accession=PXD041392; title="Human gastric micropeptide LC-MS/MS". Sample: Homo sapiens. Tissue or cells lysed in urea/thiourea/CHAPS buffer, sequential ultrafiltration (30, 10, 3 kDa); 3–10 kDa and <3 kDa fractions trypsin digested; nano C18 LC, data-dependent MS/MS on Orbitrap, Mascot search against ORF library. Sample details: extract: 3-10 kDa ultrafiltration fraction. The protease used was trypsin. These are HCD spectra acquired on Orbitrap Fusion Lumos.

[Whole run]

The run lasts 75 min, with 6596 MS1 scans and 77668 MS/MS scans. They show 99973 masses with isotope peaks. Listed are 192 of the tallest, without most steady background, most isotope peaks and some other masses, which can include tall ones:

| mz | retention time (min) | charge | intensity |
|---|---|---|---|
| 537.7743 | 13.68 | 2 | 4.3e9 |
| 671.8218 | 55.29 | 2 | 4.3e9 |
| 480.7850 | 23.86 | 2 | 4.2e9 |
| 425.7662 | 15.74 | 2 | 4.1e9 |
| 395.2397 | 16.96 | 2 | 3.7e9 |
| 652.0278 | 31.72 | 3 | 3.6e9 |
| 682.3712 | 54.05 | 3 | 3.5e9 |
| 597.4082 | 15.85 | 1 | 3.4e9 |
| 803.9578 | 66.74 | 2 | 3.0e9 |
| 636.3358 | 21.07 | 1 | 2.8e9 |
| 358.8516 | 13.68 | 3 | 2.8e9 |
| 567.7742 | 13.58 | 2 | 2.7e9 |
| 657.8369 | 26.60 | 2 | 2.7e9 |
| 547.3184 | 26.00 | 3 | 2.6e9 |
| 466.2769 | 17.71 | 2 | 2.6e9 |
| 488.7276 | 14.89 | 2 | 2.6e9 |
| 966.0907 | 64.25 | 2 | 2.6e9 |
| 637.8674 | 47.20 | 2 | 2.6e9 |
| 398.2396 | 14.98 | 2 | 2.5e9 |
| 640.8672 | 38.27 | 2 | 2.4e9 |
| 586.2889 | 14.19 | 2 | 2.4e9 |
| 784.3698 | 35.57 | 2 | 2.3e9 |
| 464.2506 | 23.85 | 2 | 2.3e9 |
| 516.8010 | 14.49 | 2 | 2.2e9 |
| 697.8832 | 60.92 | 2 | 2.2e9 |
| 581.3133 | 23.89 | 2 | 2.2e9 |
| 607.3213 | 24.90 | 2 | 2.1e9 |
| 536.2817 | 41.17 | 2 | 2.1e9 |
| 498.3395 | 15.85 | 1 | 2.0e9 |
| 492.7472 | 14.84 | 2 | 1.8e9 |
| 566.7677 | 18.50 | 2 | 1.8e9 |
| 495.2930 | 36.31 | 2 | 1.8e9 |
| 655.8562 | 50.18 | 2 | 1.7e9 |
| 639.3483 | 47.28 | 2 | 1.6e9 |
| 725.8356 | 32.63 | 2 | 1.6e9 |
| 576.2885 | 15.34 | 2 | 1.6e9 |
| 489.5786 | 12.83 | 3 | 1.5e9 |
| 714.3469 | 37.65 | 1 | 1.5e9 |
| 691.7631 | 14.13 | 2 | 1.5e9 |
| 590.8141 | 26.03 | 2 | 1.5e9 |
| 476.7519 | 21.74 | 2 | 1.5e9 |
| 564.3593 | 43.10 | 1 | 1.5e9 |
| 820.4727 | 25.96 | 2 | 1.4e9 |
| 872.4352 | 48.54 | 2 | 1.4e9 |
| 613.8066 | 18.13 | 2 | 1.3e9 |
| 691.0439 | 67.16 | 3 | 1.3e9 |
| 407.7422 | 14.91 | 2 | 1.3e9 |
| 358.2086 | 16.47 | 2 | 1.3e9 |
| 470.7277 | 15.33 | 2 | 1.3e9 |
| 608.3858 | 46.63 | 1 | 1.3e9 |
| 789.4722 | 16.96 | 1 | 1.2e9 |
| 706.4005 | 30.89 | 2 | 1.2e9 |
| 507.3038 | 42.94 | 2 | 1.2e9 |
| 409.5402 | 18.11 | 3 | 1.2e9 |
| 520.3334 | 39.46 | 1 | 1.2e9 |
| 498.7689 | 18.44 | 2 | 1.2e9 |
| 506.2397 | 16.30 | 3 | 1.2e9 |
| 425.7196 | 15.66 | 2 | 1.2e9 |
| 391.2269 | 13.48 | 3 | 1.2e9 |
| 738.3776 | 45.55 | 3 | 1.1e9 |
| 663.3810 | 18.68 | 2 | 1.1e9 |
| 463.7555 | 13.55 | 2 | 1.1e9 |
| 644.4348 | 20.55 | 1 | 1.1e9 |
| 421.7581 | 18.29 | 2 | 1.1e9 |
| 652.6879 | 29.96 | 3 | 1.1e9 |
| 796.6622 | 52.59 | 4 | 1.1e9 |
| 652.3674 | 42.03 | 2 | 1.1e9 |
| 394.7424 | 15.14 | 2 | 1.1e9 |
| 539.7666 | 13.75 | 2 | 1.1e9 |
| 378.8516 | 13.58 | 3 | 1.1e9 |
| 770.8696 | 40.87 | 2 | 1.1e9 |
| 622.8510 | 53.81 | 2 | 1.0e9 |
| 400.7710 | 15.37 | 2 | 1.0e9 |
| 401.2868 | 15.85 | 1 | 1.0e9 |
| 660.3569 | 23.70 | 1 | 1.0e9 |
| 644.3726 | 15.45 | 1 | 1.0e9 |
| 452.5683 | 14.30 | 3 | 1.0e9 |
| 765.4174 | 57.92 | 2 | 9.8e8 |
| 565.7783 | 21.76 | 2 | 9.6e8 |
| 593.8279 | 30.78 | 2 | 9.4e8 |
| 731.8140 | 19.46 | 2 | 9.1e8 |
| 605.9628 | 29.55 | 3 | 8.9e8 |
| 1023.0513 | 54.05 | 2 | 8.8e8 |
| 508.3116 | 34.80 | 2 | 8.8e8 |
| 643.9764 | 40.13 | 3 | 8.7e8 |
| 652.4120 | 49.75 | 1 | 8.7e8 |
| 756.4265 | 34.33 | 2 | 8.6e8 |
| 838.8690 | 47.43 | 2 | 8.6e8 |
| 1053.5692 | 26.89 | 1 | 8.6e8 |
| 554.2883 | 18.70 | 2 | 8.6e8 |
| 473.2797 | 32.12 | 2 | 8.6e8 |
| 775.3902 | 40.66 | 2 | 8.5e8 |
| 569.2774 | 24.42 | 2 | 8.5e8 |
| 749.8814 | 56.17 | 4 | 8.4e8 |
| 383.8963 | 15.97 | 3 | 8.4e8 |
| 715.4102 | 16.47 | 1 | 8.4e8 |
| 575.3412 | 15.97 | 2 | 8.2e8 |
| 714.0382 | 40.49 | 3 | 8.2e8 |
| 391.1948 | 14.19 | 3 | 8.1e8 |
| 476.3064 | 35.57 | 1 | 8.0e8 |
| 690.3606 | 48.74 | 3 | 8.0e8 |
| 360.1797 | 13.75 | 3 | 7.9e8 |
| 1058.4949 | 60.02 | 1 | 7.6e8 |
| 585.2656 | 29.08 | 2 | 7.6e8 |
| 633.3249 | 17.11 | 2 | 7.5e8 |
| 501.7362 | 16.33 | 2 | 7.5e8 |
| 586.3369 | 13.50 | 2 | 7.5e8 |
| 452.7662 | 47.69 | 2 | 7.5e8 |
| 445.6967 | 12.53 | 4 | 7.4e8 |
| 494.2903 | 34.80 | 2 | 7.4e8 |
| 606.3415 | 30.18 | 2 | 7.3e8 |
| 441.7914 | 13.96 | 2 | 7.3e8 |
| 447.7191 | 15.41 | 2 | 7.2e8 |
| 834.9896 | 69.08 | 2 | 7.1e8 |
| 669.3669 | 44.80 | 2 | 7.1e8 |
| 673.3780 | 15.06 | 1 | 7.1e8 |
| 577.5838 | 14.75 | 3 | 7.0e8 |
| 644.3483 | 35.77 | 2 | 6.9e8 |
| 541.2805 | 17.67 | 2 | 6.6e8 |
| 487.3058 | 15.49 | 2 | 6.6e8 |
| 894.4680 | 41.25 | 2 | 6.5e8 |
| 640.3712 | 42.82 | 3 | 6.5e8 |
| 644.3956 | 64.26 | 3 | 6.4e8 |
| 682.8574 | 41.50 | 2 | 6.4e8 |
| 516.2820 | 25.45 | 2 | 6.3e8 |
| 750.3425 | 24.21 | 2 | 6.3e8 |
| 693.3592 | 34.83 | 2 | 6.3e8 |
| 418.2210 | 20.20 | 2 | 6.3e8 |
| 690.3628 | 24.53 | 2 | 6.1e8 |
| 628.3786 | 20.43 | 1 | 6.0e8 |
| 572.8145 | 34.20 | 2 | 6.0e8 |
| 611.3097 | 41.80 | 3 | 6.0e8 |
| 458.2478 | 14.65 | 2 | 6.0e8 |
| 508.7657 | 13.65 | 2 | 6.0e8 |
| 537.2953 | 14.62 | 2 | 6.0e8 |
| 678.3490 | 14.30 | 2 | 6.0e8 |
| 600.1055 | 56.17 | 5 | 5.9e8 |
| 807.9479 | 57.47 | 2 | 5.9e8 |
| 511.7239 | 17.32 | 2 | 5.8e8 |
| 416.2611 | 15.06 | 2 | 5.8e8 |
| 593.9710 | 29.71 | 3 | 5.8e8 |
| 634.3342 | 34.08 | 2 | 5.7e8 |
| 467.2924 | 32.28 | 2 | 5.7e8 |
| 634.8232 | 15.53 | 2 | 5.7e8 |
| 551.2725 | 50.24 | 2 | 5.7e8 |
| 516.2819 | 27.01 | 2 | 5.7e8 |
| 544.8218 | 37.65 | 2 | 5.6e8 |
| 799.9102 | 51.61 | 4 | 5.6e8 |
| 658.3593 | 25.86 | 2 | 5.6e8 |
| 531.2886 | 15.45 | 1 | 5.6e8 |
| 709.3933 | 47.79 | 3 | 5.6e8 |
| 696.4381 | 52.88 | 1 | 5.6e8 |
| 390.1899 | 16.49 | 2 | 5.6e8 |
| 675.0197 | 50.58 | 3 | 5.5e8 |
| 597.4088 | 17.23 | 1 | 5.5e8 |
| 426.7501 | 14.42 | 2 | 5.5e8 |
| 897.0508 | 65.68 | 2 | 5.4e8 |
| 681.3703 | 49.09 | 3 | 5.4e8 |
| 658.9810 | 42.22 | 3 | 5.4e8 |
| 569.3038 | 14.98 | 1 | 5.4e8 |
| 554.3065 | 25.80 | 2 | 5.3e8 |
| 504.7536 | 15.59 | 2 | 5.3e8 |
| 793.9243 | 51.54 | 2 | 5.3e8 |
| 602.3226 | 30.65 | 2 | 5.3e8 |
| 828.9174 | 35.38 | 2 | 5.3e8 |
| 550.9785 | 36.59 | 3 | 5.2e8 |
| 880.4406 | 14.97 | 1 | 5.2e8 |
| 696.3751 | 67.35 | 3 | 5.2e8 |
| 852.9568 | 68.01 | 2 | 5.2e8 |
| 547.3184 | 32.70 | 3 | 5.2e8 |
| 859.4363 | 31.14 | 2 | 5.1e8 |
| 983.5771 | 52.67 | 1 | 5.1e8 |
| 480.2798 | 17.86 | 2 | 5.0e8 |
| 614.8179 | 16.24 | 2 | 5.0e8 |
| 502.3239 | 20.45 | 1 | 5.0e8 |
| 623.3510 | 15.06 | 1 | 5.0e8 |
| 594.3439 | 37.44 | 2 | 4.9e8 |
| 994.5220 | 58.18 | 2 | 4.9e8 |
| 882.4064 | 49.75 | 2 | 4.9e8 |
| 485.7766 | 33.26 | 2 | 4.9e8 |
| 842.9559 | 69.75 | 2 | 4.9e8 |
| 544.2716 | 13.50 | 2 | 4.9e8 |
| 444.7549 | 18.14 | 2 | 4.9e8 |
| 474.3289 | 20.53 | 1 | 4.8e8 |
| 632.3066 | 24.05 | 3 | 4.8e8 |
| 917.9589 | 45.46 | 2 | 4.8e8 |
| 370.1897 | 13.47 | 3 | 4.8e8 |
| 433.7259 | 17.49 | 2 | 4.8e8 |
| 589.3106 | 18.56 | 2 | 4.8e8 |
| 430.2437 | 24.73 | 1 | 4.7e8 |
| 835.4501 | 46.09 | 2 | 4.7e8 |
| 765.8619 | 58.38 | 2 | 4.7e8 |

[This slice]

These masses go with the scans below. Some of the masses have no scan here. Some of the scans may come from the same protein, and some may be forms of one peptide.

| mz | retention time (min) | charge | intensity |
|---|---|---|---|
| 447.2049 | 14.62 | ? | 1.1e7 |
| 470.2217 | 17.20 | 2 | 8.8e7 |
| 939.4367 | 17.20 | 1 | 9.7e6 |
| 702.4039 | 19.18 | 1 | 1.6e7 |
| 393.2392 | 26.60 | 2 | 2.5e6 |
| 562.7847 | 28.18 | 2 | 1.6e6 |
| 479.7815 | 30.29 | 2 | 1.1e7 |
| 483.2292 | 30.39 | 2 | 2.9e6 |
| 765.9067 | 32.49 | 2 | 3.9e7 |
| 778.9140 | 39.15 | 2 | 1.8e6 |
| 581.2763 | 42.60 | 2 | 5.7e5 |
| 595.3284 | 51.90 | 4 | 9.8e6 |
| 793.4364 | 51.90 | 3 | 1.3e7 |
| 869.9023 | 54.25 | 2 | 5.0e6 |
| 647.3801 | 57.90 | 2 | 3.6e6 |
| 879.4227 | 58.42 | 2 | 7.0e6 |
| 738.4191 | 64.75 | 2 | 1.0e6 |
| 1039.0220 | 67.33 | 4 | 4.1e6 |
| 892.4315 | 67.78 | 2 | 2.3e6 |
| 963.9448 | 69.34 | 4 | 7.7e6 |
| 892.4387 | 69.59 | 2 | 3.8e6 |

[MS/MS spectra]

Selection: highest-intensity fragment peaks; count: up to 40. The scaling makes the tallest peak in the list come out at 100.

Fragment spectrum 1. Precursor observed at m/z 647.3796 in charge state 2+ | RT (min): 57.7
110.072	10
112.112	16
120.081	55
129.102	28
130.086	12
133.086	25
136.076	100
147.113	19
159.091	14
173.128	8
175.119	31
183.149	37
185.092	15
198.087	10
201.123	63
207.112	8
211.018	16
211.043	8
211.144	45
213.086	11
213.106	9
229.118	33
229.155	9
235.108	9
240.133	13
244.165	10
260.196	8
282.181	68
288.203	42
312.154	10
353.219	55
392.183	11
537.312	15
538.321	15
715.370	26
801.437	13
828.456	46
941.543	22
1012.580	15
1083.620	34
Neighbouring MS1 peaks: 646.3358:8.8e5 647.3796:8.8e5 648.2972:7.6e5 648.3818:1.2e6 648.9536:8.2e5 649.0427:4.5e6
Ions assigned: 175.119 (y1), 288.203 (y2), 715.370 (y6), 828.456 (y7), 941.543 (y8), 1012.580 (y9), 1083.620 (y10), 211.144 (b2), 282.181 (b3), 353.219 (b4), 112.112 (a1), 183.149 (a2), 185.092 (internal PD-CO), 201.123 (internal DL-CO), 213.086 (internal PD), 229.118 (internal DL)
Match: [Delta:H(2)C(2)]-IAAAILNTPDLR
Reliability: probable
Runners-up: none
Protein: Aspartate aminotransferase, mitochondrial (GOT2, P00505)

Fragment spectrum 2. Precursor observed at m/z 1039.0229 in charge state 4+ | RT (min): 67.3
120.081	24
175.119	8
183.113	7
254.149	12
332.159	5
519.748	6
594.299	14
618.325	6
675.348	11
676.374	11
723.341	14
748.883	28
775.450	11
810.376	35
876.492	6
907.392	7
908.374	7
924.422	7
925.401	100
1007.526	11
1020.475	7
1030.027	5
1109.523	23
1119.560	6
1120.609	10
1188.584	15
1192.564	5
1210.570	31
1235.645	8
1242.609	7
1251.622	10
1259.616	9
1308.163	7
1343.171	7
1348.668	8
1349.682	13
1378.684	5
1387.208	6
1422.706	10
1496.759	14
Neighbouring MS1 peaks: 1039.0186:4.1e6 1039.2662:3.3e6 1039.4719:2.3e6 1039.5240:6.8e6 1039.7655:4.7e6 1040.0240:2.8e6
Ions assigned: 175.119 (y1), 594.299 (y5), 723.341 (y6), 810.376 (y7), 925.401 (y8), 519.748 (y9^2), 1109.523 (y10), 1210.570 (y11), 676.374 (b7), 775.450 (b8), 876.492 (b9), 1007.526 (b10), 1120.609 (b11), 1235.645 (b12), 618.325 (b12^2), 1349.682 (b13), 675.348 (b13^2), 1496.759 (b14), 748.883 (b14^2), 1030.027 (b19^2), 1251.622 (b23^2), 1308.163 (b24^2), 1387.208 (b26^2), 1422.706 (b27^2), 907.392 (y8-H2O), 908.374 (y8-NH3), 1020.475 (y9-H2O), 1192.564 (y11-H2O), 1242.609 (b23-H2O^2), 1343.171 (b25-NH3^2), 1378.684 (b26-NH3^2), 120.081 (immonium F)
Match: AALPSHVVTMLDNFPTNLHPMSQLSAAVTALN[Deamidated]SESNFAR
Reliability: confident
Runners-up: none
Protein: Citrate synthase, mitochondrial (CS, O75390)

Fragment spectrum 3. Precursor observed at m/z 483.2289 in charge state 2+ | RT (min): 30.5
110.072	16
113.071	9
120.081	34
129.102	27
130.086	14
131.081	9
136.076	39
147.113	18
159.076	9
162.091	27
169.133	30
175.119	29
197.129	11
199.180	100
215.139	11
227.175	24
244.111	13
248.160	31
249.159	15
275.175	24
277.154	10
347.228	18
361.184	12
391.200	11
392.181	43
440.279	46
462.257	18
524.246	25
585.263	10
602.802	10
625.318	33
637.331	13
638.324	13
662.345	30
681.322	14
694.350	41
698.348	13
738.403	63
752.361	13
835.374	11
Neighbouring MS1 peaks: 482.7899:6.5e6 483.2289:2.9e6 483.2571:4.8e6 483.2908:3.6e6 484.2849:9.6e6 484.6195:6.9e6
Ions assigned: 175.119 (y1), 361.184 (y3), 524.246 (y4), 637.331 (y5), 694.350 (y6), 113.071 (a1), 244.111 (a2), 136.076 (immonium Y)
Match: [Delta:H(2)C(2)]-NMGLYGER
Reliability: probable
Runners-up: none
Protein: Aspartate aminotransferase, mitochondrial (GOT2, P00505)

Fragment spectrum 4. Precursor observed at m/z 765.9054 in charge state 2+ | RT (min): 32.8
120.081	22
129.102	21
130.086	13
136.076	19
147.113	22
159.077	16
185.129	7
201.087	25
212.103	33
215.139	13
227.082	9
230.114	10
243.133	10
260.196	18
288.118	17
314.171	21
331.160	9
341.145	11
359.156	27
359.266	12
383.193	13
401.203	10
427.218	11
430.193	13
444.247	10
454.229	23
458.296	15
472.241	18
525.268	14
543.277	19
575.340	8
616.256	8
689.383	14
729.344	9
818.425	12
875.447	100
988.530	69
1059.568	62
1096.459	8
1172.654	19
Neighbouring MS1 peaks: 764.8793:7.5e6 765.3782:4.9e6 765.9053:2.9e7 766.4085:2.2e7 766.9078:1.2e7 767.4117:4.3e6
Ions assigned: 147.113 (y1), 260.196 (y2), 359.266 (y3), 575.340 (y5), 689.383 (y6), 818.425 (y7), 875.447 (y8), 988.530 (y9), 1059.568 (y10), 1172.654 (y11), 159.077 (b2), 230.114 (b3), 359.156 (b4), 472.241 (b5), 543.277 (b6), 129.102 (y1-H2O), 130.086 (y1-NH3), 401.203 (y7-NH3^2), 212.103 (b3-H2O), 341.145 (b4-H2O), 454.229 (b5-H2O), 525.268 (b6-H2O), 331.160 (a4), 444.247 (a5), 185.129 (internal LA), 201.087 (internal AE), 215.139 (internal EL-CO), 243.133 (internal EL), 288.118 (internal SAE), 314.171 (internal AEL), 430.193 (internal NSEV)
Match: ASAELALGENSEVLK
Reliability: confident
Runners-up: none
Protein: Aspartate aminotransferase, mitochondrial (GOT2, P00505)

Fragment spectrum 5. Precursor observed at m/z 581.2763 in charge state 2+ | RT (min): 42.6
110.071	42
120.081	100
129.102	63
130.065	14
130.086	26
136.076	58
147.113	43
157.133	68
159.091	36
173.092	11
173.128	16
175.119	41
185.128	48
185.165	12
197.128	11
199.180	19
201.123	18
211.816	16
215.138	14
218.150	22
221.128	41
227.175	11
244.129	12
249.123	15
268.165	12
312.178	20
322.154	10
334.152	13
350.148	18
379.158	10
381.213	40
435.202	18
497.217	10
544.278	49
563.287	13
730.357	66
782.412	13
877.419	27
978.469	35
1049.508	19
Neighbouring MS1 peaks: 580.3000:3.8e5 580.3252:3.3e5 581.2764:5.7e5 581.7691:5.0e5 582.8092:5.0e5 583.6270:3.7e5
Ions assigned: no ion series assigned
Match: unassigned

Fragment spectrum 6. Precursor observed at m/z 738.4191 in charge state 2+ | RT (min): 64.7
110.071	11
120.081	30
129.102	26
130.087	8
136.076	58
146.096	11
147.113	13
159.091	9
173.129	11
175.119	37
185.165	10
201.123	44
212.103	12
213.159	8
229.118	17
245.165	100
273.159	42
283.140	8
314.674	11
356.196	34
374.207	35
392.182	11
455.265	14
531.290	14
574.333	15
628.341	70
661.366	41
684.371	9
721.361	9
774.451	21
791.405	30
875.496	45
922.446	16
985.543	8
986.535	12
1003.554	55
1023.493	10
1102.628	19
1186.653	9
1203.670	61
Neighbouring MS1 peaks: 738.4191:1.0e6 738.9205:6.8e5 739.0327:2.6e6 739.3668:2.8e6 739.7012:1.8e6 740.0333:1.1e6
Ions assigned: 175.119 (y1), 574.333 (y6), 661.366 (y7), 774.451 (y8), 875.496 (y9), 1003.554 (y10), 1102.628 (y11), 1203.670 (y12), 273.159 (b2), 374.207 (b3), 985.543 (y10-H2O), 986.535 (y10-NH3), 1186.653 (y12-NH3), 356.196 (b3-H2O), 455.265 (b4-H2O), 684.371 (b6-H2O), 146.096 (a1), 245.165 (a2), 173.129 (internal VT-CO), 201.123 (internal VT), 120.081 (immonium F)
Match: [Delta:H(2)C(2)]-FVTVQTISGTGALR
Reliability: likely
Runners-up: none
Protein: Aspartate aminotransferase, mitochondrial (GOT2, P00505), if the peptide is right

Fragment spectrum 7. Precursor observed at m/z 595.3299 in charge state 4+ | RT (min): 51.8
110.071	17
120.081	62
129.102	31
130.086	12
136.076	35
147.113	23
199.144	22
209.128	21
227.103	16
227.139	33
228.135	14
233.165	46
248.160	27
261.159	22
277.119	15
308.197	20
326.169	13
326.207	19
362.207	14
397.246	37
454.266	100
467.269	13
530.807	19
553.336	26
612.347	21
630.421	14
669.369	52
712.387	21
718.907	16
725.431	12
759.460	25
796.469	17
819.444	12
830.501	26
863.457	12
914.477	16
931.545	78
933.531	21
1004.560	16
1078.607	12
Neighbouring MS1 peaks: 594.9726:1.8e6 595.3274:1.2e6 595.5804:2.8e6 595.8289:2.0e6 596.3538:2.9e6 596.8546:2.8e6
Ions assigned: 147.113 (y1), 248.160 (y2), 612.347 (y5), 725.431 (y6), 796.469 (y7), 933.531 (y8), 467.269 (y8^2), 1004.560 (y9), 669.369 (y12^2), 718.907 (y13^2), 819.444 (y15^2), 227.139 (b2), 326.207 (b3), 397.246 (b4), 454.266 (b5), 553.336 (b6), 129.102 (y1-H2O), 130.086 (y1-NH3), 209.128 (b2-H2O), 308.197 (b3-H2O), 199.144 (a2), 228.135 (internal QV), 110.071 (immonium H), 136.076 (immonium Y)
Match: [Delta:H(2)C(2)]-ISVAGVTSSNVGYLAHAIHQVTK
Reliability: probable
Runners-up: none
Protein: Aspartate aminotransferase, mitochondrial (GOT2, P00505)

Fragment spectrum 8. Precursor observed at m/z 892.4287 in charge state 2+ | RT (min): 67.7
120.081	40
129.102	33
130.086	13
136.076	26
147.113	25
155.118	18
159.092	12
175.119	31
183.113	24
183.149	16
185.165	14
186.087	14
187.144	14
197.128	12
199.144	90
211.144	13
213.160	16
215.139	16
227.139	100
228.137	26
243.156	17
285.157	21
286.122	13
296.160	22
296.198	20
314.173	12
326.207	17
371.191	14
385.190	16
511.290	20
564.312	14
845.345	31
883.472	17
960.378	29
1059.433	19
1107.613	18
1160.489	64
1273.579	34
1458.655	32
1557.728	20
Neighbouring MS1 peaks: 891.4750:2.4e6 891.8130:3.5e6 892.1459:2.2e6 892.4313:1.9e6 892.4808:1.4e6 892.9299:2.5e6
Ions assigned: 175.119 (y1), 845.345 (y7), 960.378 (y8), 1059.433 (y9), 1160.489 (y10), 1273.579 (y11), 1458.655 (y13), 1557.728 (y14), 227.139 (b2), 326.207 (b3), 511.290 (b5), 199.144 (a2), 186.087 (internal GQ), 187.144 (internal IT-CO), 197.128 (internal IT-H2O), 215.139 (internal IT), 285.157 (internal VGQ), 136.076 (immonium Y)
Match: [Delta:H(2)C(2)]-TVVGQITVDMMYGGMR
Reliability: likely
Runners-up: none
Protein: Citrate synthase, mitochondrial (CS, O75390), if the peptide is right

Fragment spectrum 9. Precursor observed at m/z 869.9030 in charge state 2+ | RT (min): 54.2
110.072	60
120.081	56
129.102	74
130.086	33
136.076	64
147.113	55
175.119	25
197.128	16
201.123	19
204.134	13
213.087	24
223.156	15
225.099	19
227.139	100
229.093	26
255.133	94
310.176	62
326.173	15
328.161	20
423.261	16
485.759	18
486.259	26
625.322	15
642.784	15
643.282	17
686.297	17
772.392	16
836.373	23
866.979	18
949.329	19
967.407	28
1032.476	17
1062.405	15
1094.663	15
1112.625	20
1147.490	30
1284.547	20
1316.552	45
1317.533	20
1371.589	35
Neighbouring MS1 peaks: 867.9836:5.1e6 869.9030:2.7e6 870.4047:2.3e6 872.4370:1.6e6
Ions assigned: 147.113 (y1), 310.176 (y2), 423.261 (y3), 625.322 (y5), 772.392 (y6), 1032.476 (y8), 1147.490 (y9), 1284.547 (y10), 642.784 (y10^2), 1371.589 (y11), 686.297 (y11^2), 255.133 (b2), 836.373 (b7), 967.407 (b8), 1316.552 (b11), 129.102 (y1-H2O), 130.086 (y1-NH3), 227.139 (a2), 201.123 (internal IS), 225.099 (internal SH), 110.072 (immonium H), 120.081 (immonium F), 136.076 (immonium Y), 643.282 (y10^2+i)
Match: [Delta:H(2)C(2)]-DLISHDEMFSDIYK
Reliability: likely
Runners-up: none
Protein: Translationally-controlled tumor protein (TPT1, P13693), if the peptide is right

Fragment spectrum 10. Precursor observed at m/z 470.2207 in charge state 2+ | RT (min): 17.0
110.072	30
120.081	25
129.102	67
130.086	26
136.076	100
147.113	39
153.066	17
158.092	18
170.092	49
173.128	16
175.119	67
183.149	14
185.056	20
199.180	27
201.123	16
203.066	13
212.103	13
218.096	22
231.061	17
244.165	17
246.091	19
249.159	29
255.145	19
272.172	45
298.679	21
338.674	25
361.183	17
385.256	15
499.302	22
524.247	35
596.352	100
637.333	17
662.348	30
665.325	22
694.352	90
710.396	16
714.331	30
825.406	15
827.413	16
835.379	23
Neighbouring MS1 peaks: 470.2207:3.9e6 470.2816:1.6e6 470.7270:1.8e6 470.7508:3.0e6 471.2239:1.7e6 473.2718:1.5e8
Relative to scan 3, the neutral mass is about 26.02 Da lighter. Recurring here: scan 3's y1, y3, y4, y5 and y6.
Ions assigned: 175.119 (y1), 361.183 (y3), 524.247 (y4), 637.333 (y5), 694.352 (y6), 246.091 (b2), 158.092 (y1-NH3), 338.674 (y6-H2O^2), 218.096 (a2), 136.076 (immonium Y)
Match: NMGLYGER
Reliability: confident
Runners-up: none
Protein: Aspartate aminotransferase, mitochondrial (GOT2, P00505)
Probably co-isolated: DDNPNLPR [z=2] - 231.061 (b2), 272.172 (y2), 385.256 (y3), 499.302 (y4), 596.352 (y5), 710.396 (y6)

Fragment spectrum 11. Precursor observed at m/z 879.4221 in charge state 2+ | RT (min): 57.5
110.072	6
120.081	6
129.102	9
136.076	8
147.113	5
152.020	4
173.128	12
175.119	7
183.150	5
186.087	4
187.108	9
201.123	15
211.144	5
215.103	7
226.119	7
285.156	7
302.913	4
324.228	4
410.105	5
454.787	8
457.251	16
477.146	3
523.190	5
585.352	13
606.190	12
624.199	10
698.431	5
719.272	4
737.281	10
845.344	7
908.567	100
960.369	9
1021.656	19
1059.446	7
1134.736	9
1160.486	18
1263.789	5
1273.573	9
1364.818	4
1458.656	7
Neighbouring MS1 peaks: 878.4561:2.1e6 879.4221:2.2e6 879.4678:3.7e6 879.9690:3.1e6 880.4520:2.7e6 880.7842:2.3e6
Ions assigned: 175.119 (y1), 845.344 (y7), 960.369 (y8), 1059.446 (y9), 1160.486 (y10), 1273.573 (y11), 1458.656 (y13), 201.123 (b2), 173.128 (a2), 285.156 (internal VGQ), 136.076 (immonium Y)
Match: TVVGQITVDMMYGGMR
Reliability: confident
Runners-up: none
Protein: Citrate synthase, mitochondrial (CS, O75390)

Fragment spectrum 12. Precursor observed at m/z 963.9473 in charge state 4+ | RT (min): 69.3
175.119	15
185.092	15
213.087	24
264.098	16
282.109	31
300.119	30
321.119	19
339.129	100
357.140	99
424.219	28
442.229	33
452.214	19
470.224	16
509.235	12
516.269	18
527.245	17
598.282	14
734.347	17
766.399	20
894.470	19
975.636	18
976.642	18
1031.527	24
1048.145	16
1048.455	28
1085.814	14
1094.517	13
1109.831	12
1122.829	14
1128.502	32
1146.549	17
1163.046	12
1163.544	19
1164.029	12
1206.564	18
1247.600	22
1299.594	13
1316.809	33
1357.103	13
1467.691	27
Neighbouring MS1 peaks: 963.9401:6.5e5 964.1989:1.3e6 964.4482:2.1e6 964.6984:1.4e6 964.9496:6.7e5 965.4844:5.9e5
Ions assigned: 175.119 (y1), 766.399 (y6), 894.470 (y7), 1031.527 (y8), 516.269 (y8^2), 1146.549 (y9), 1247.600 (y10), 1467.691 (y12), 734.347 (y12^2), 1094.517 (y18^2), 1163.046 (y19^2), 1206.564 (y20^2), 1299.594 (y21^2), 1357.103 (y22^2), 1048.145 (y26^3), 1085.814 (y27^3), 1128.502 (y29^3), 213.087 (b2), 300.119 (b3), 357.140 (b4), 470.224 (b5), 527.245 (b6), 598.282 (b7), 282.109 (b3-H2O), 339.129 (b4-H2O), 452.214 (b5-H2O), 509.235 (b6-H2O), 185.092 (a2), 442.229 (a5), 1163.544 (y19^2+i)
Match: [Delta:H(2)C(2)]-EGSGIGAIDSNLDWSHNFTNMLGYTDHQFTELTR
Reliability: probable
Runners-up: none
Protein: Citrate synthase, mitochondrial (CS, O75390)

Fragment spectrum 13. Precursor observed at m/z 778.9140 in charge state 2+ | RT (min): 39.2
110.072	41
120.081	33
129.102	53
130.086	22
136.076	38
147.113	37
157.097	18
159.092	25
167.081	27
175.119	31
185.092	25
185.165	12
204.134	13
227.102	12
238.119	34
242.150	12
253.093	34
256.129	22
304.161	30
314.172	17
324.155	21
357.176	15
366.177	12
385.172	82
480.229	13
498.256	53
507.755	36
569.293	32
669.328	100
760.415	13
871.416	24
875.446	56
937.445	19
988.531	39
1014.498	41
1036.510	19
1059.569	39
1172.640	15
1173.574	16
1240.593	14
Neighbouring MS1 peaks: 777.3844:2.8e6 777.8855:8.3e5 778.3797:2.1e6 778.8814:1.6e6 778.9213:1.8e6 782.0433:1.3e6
Against scan 4, the neutral mass is about 26.02 Da heavier. The peaks in common include that scan's y1, y8, y9 and y10. Shifted by that mass: scan 4's b2 to 185.092, b3 to 256.129, b4 to 385.172, b5 to 498.256, b6 to 569.293.
Ions assigned: 147.113 (y1), 875.446 (y8), 988.531 (y9), 1059.569 (y10), 185.092 (b2), 256.129 (b3), 385.172 (b4), 498.256 (b5), 569.293 (b6), 129.102 (y1-H2O), 130.086 (y1-NH3), 167.081 (b2-H2O), 238.119 (b3-H2O), 157.097 (a2), 357.176 (a4), 242.150 (internal ALG), 314.172 (internal AEL)
Match: [Delta:H(2)C(2)]-ASAELALGENSEVLK
Reliability: probable
Runners-up: none
Protein: Aspartate aminotransferase, mitochondrial (GOT2, P00505)

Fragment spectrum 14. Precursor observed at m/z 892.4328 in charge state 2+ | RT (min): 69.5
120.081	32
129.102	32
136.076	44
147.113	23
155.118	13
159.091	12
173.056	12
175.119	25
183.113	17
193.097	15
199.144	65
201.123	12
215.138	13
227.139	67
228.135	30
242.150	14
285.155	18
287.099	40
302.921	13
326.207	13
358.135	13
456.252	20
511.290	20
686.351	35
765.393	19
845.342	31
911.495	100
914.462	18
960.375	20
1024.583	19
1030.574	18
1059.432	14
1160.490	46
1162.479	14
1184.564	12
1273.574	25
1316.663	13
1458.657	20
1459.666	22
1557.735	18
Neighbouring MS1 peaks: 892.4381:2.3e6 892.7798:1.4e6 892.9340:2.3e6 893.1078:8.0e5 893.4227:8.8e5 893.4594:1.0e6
Against scan 11, this peptide measures about 26.02 Da heavier. The peaks in common include that scan's y1, y7, y8, y9, y10, y11 and y13. Moved by the same mass: scan 11's b2 to 227.139.
Ions assigned: 175.119 (y1), 845.342 (y7), 960.375 (y8), 1059.432 (y9), 1160.490 (y10), 1273.574 (y11), 1458.657 (y13), 1557.735 (y14), 227.139 (b2), 326.207 (b3), 511.290 (b5), 1184.564 (b11-NH3), 199.144 (a2), 183.113 (internal TV-H2O), 201.123 (internal TV), 215.138 (internal IT), 242.150 (internal QI), 285.155 (internal VGQ), 136.076 (immonium Y), 1459.666 (y13+i)
Match: [Delta:H(2)C(2)]-TVVGQITVDMMYGGMR
Reliability: likely
Runners-up: none
Protein: Citrate synthase, mitochondrial (CS, O75390), if the peptide is right

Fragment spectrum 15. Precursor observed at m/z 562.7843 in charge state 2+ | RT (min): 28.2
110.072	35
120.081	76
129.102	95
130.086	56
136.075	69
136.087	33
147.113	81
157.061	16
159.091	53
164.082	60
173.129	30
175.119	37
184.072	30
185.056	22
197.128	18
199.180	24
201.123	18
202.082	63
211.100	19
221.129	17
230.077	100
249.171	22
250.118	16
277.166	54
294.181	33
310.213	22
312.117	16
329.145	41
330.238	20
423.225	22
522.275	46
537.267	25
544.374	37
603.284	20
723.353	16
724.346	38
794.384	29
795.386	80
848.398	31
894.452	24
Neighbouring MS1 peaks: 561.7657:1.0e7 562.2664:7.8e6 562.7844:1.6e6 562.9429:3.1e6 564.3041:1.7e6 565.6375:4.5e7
Ions assigned: 147.113 (y1), 294.181 (y2), 522.275 (y4), 848.398 (y7), 164.082 (b1), 277.166 (b2), 603.284 (b5), 129.102 (y1-H2O), 130.086 (y1-NH3), 136.087 (a1), 249.171 (a2), 110.072 (immonium H), 120.081 (immonium F)
Match: [Delta:H(2)C(2)]-HLPNDPMFK
Reliability: probable
Runners-up: none
Protein: Citrate synthase, mitochondrial (CS, O75390)

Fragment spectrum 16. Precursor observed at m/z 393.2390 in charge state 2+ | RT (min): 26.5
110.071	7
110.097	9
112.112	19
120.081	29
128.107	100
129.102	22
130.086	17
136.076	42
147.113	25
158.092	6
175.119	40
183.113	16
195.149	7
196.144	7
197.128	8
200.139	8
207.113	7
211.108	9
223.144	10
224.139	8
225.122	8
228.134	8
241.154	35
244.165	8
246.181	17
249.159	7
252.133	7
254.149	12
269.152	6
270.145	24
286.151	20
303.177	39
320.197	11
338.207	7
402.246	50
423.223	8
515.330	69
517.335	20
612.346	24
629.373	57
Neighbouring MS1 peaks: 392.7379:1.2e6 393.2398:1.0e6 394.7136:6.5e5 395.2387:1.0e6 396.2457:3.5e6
Ions assigned: 147.113 (y1), 246.181 (y2), 517.335 (y5), 269.152 (b2), 129.102 (y1-H2O), 130.086 (y1-NH3), 423.223 (b4-H2O), 241.154 (a2)
Match: [Delta:H(2)C(2)]-EIATVVK
Reliability: unlikely
Runners-up: none
Protein: Aspartate aminotransferase, mitochondrial (GOT2, P00505), if the peptide is right

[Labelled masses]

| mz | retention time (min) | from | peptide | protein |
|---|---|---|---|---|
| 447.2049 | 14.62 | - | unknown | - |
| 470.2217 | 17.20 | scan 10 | NMGLYGER | GOT2 |
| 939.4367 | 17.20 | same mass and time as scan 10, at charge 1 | NMGLYGER | GOT2 |
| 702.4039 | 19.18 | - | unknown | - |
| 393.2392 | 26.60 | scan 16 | [Delta:H(2)C(2)]-EIATVVK (only a guess) | GOT2, if the peptide is right |
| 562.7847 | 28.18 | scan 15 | [Delta:H(2)C(2)]-HLPNDPMFK | CS |
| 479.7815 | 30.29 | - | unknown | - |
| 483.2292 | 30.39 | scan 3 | [Delta:H(2)C(2)]-NMGLYGER | GOT2 |
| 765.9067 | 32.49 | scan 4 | ASAELALGENSEVLK | GOT2 |
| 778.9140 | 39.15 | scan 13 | [Delta:H(2)C(2)]-ASAELALGENSEVLK | GOT2 |
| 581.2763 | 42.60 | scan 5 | unknown | - |
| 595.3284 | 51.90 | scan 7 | [Delta:H(2)C(2)]-ISVAGVTSSNVGYLAHAIHQVTK | GOT2 |
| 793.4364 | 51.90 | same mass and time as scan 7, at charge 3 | [Delta:H(2)C(2)]-ISVAGVTSSNVGYLAHAIHQVTK | GOT2 |
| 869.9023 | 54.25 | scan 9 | [Delta:H(2)C(2)]-DLISHDEMFSDIYK (uncertain) | TPT1, if the peptide is right |
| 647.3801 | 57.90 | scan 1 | [Delta:H(2)C(2)]-IAAAILNTPDLR | GOT2 |
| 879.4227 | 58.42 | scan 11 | TVVGQITVDMMYGGMR | CS |
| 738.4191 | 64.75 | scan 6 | [Delta:H(2)C(2)]-FVTVQTISGTGALR (uncertain) | GOT2, if the peptide is right |
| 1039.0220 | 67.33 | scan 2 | AALPSHVVTMLDNFPTNLHPMSQLSAAVTALN[Deamidated]SESNFAR | CS |
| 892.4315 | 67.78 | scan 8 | [Delta:H(2)C(2)]-TVVGQITVDMMYGGMR (uncertain) | CS, if the peptide is right |
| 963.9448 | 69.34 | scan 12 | [Delta:H(2)C(2)]-EGSGIGAIDSNLDWSHNFTNMLGYTDHQFTELTR | CS |
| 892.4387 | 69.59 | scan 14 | [Delta:H(2)C(2)]-TVVGQITVDMMYGGMR (uncertain) | CS, if the peptide is right |

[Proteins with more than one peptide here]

- Scans 1, 3, 4, 7, 10 and 13: 4 peptides of Aspartate aminotransferase, mitochondrial (GOT2, P00505). These scans cover residues 108-122, 280-287, 326-337 and 408-430 of its 430 residues. Scans 6 and 16 may belong here too.
- Scans 2, 11, 12 and 15: 4 peptides of Citrate synthase, mitochondrial (CS, O75390). These scans cover residues 58-73, 145-183, 223-256 and 367-375 of its 466 residues. Scans 8 and 14 may belong here too.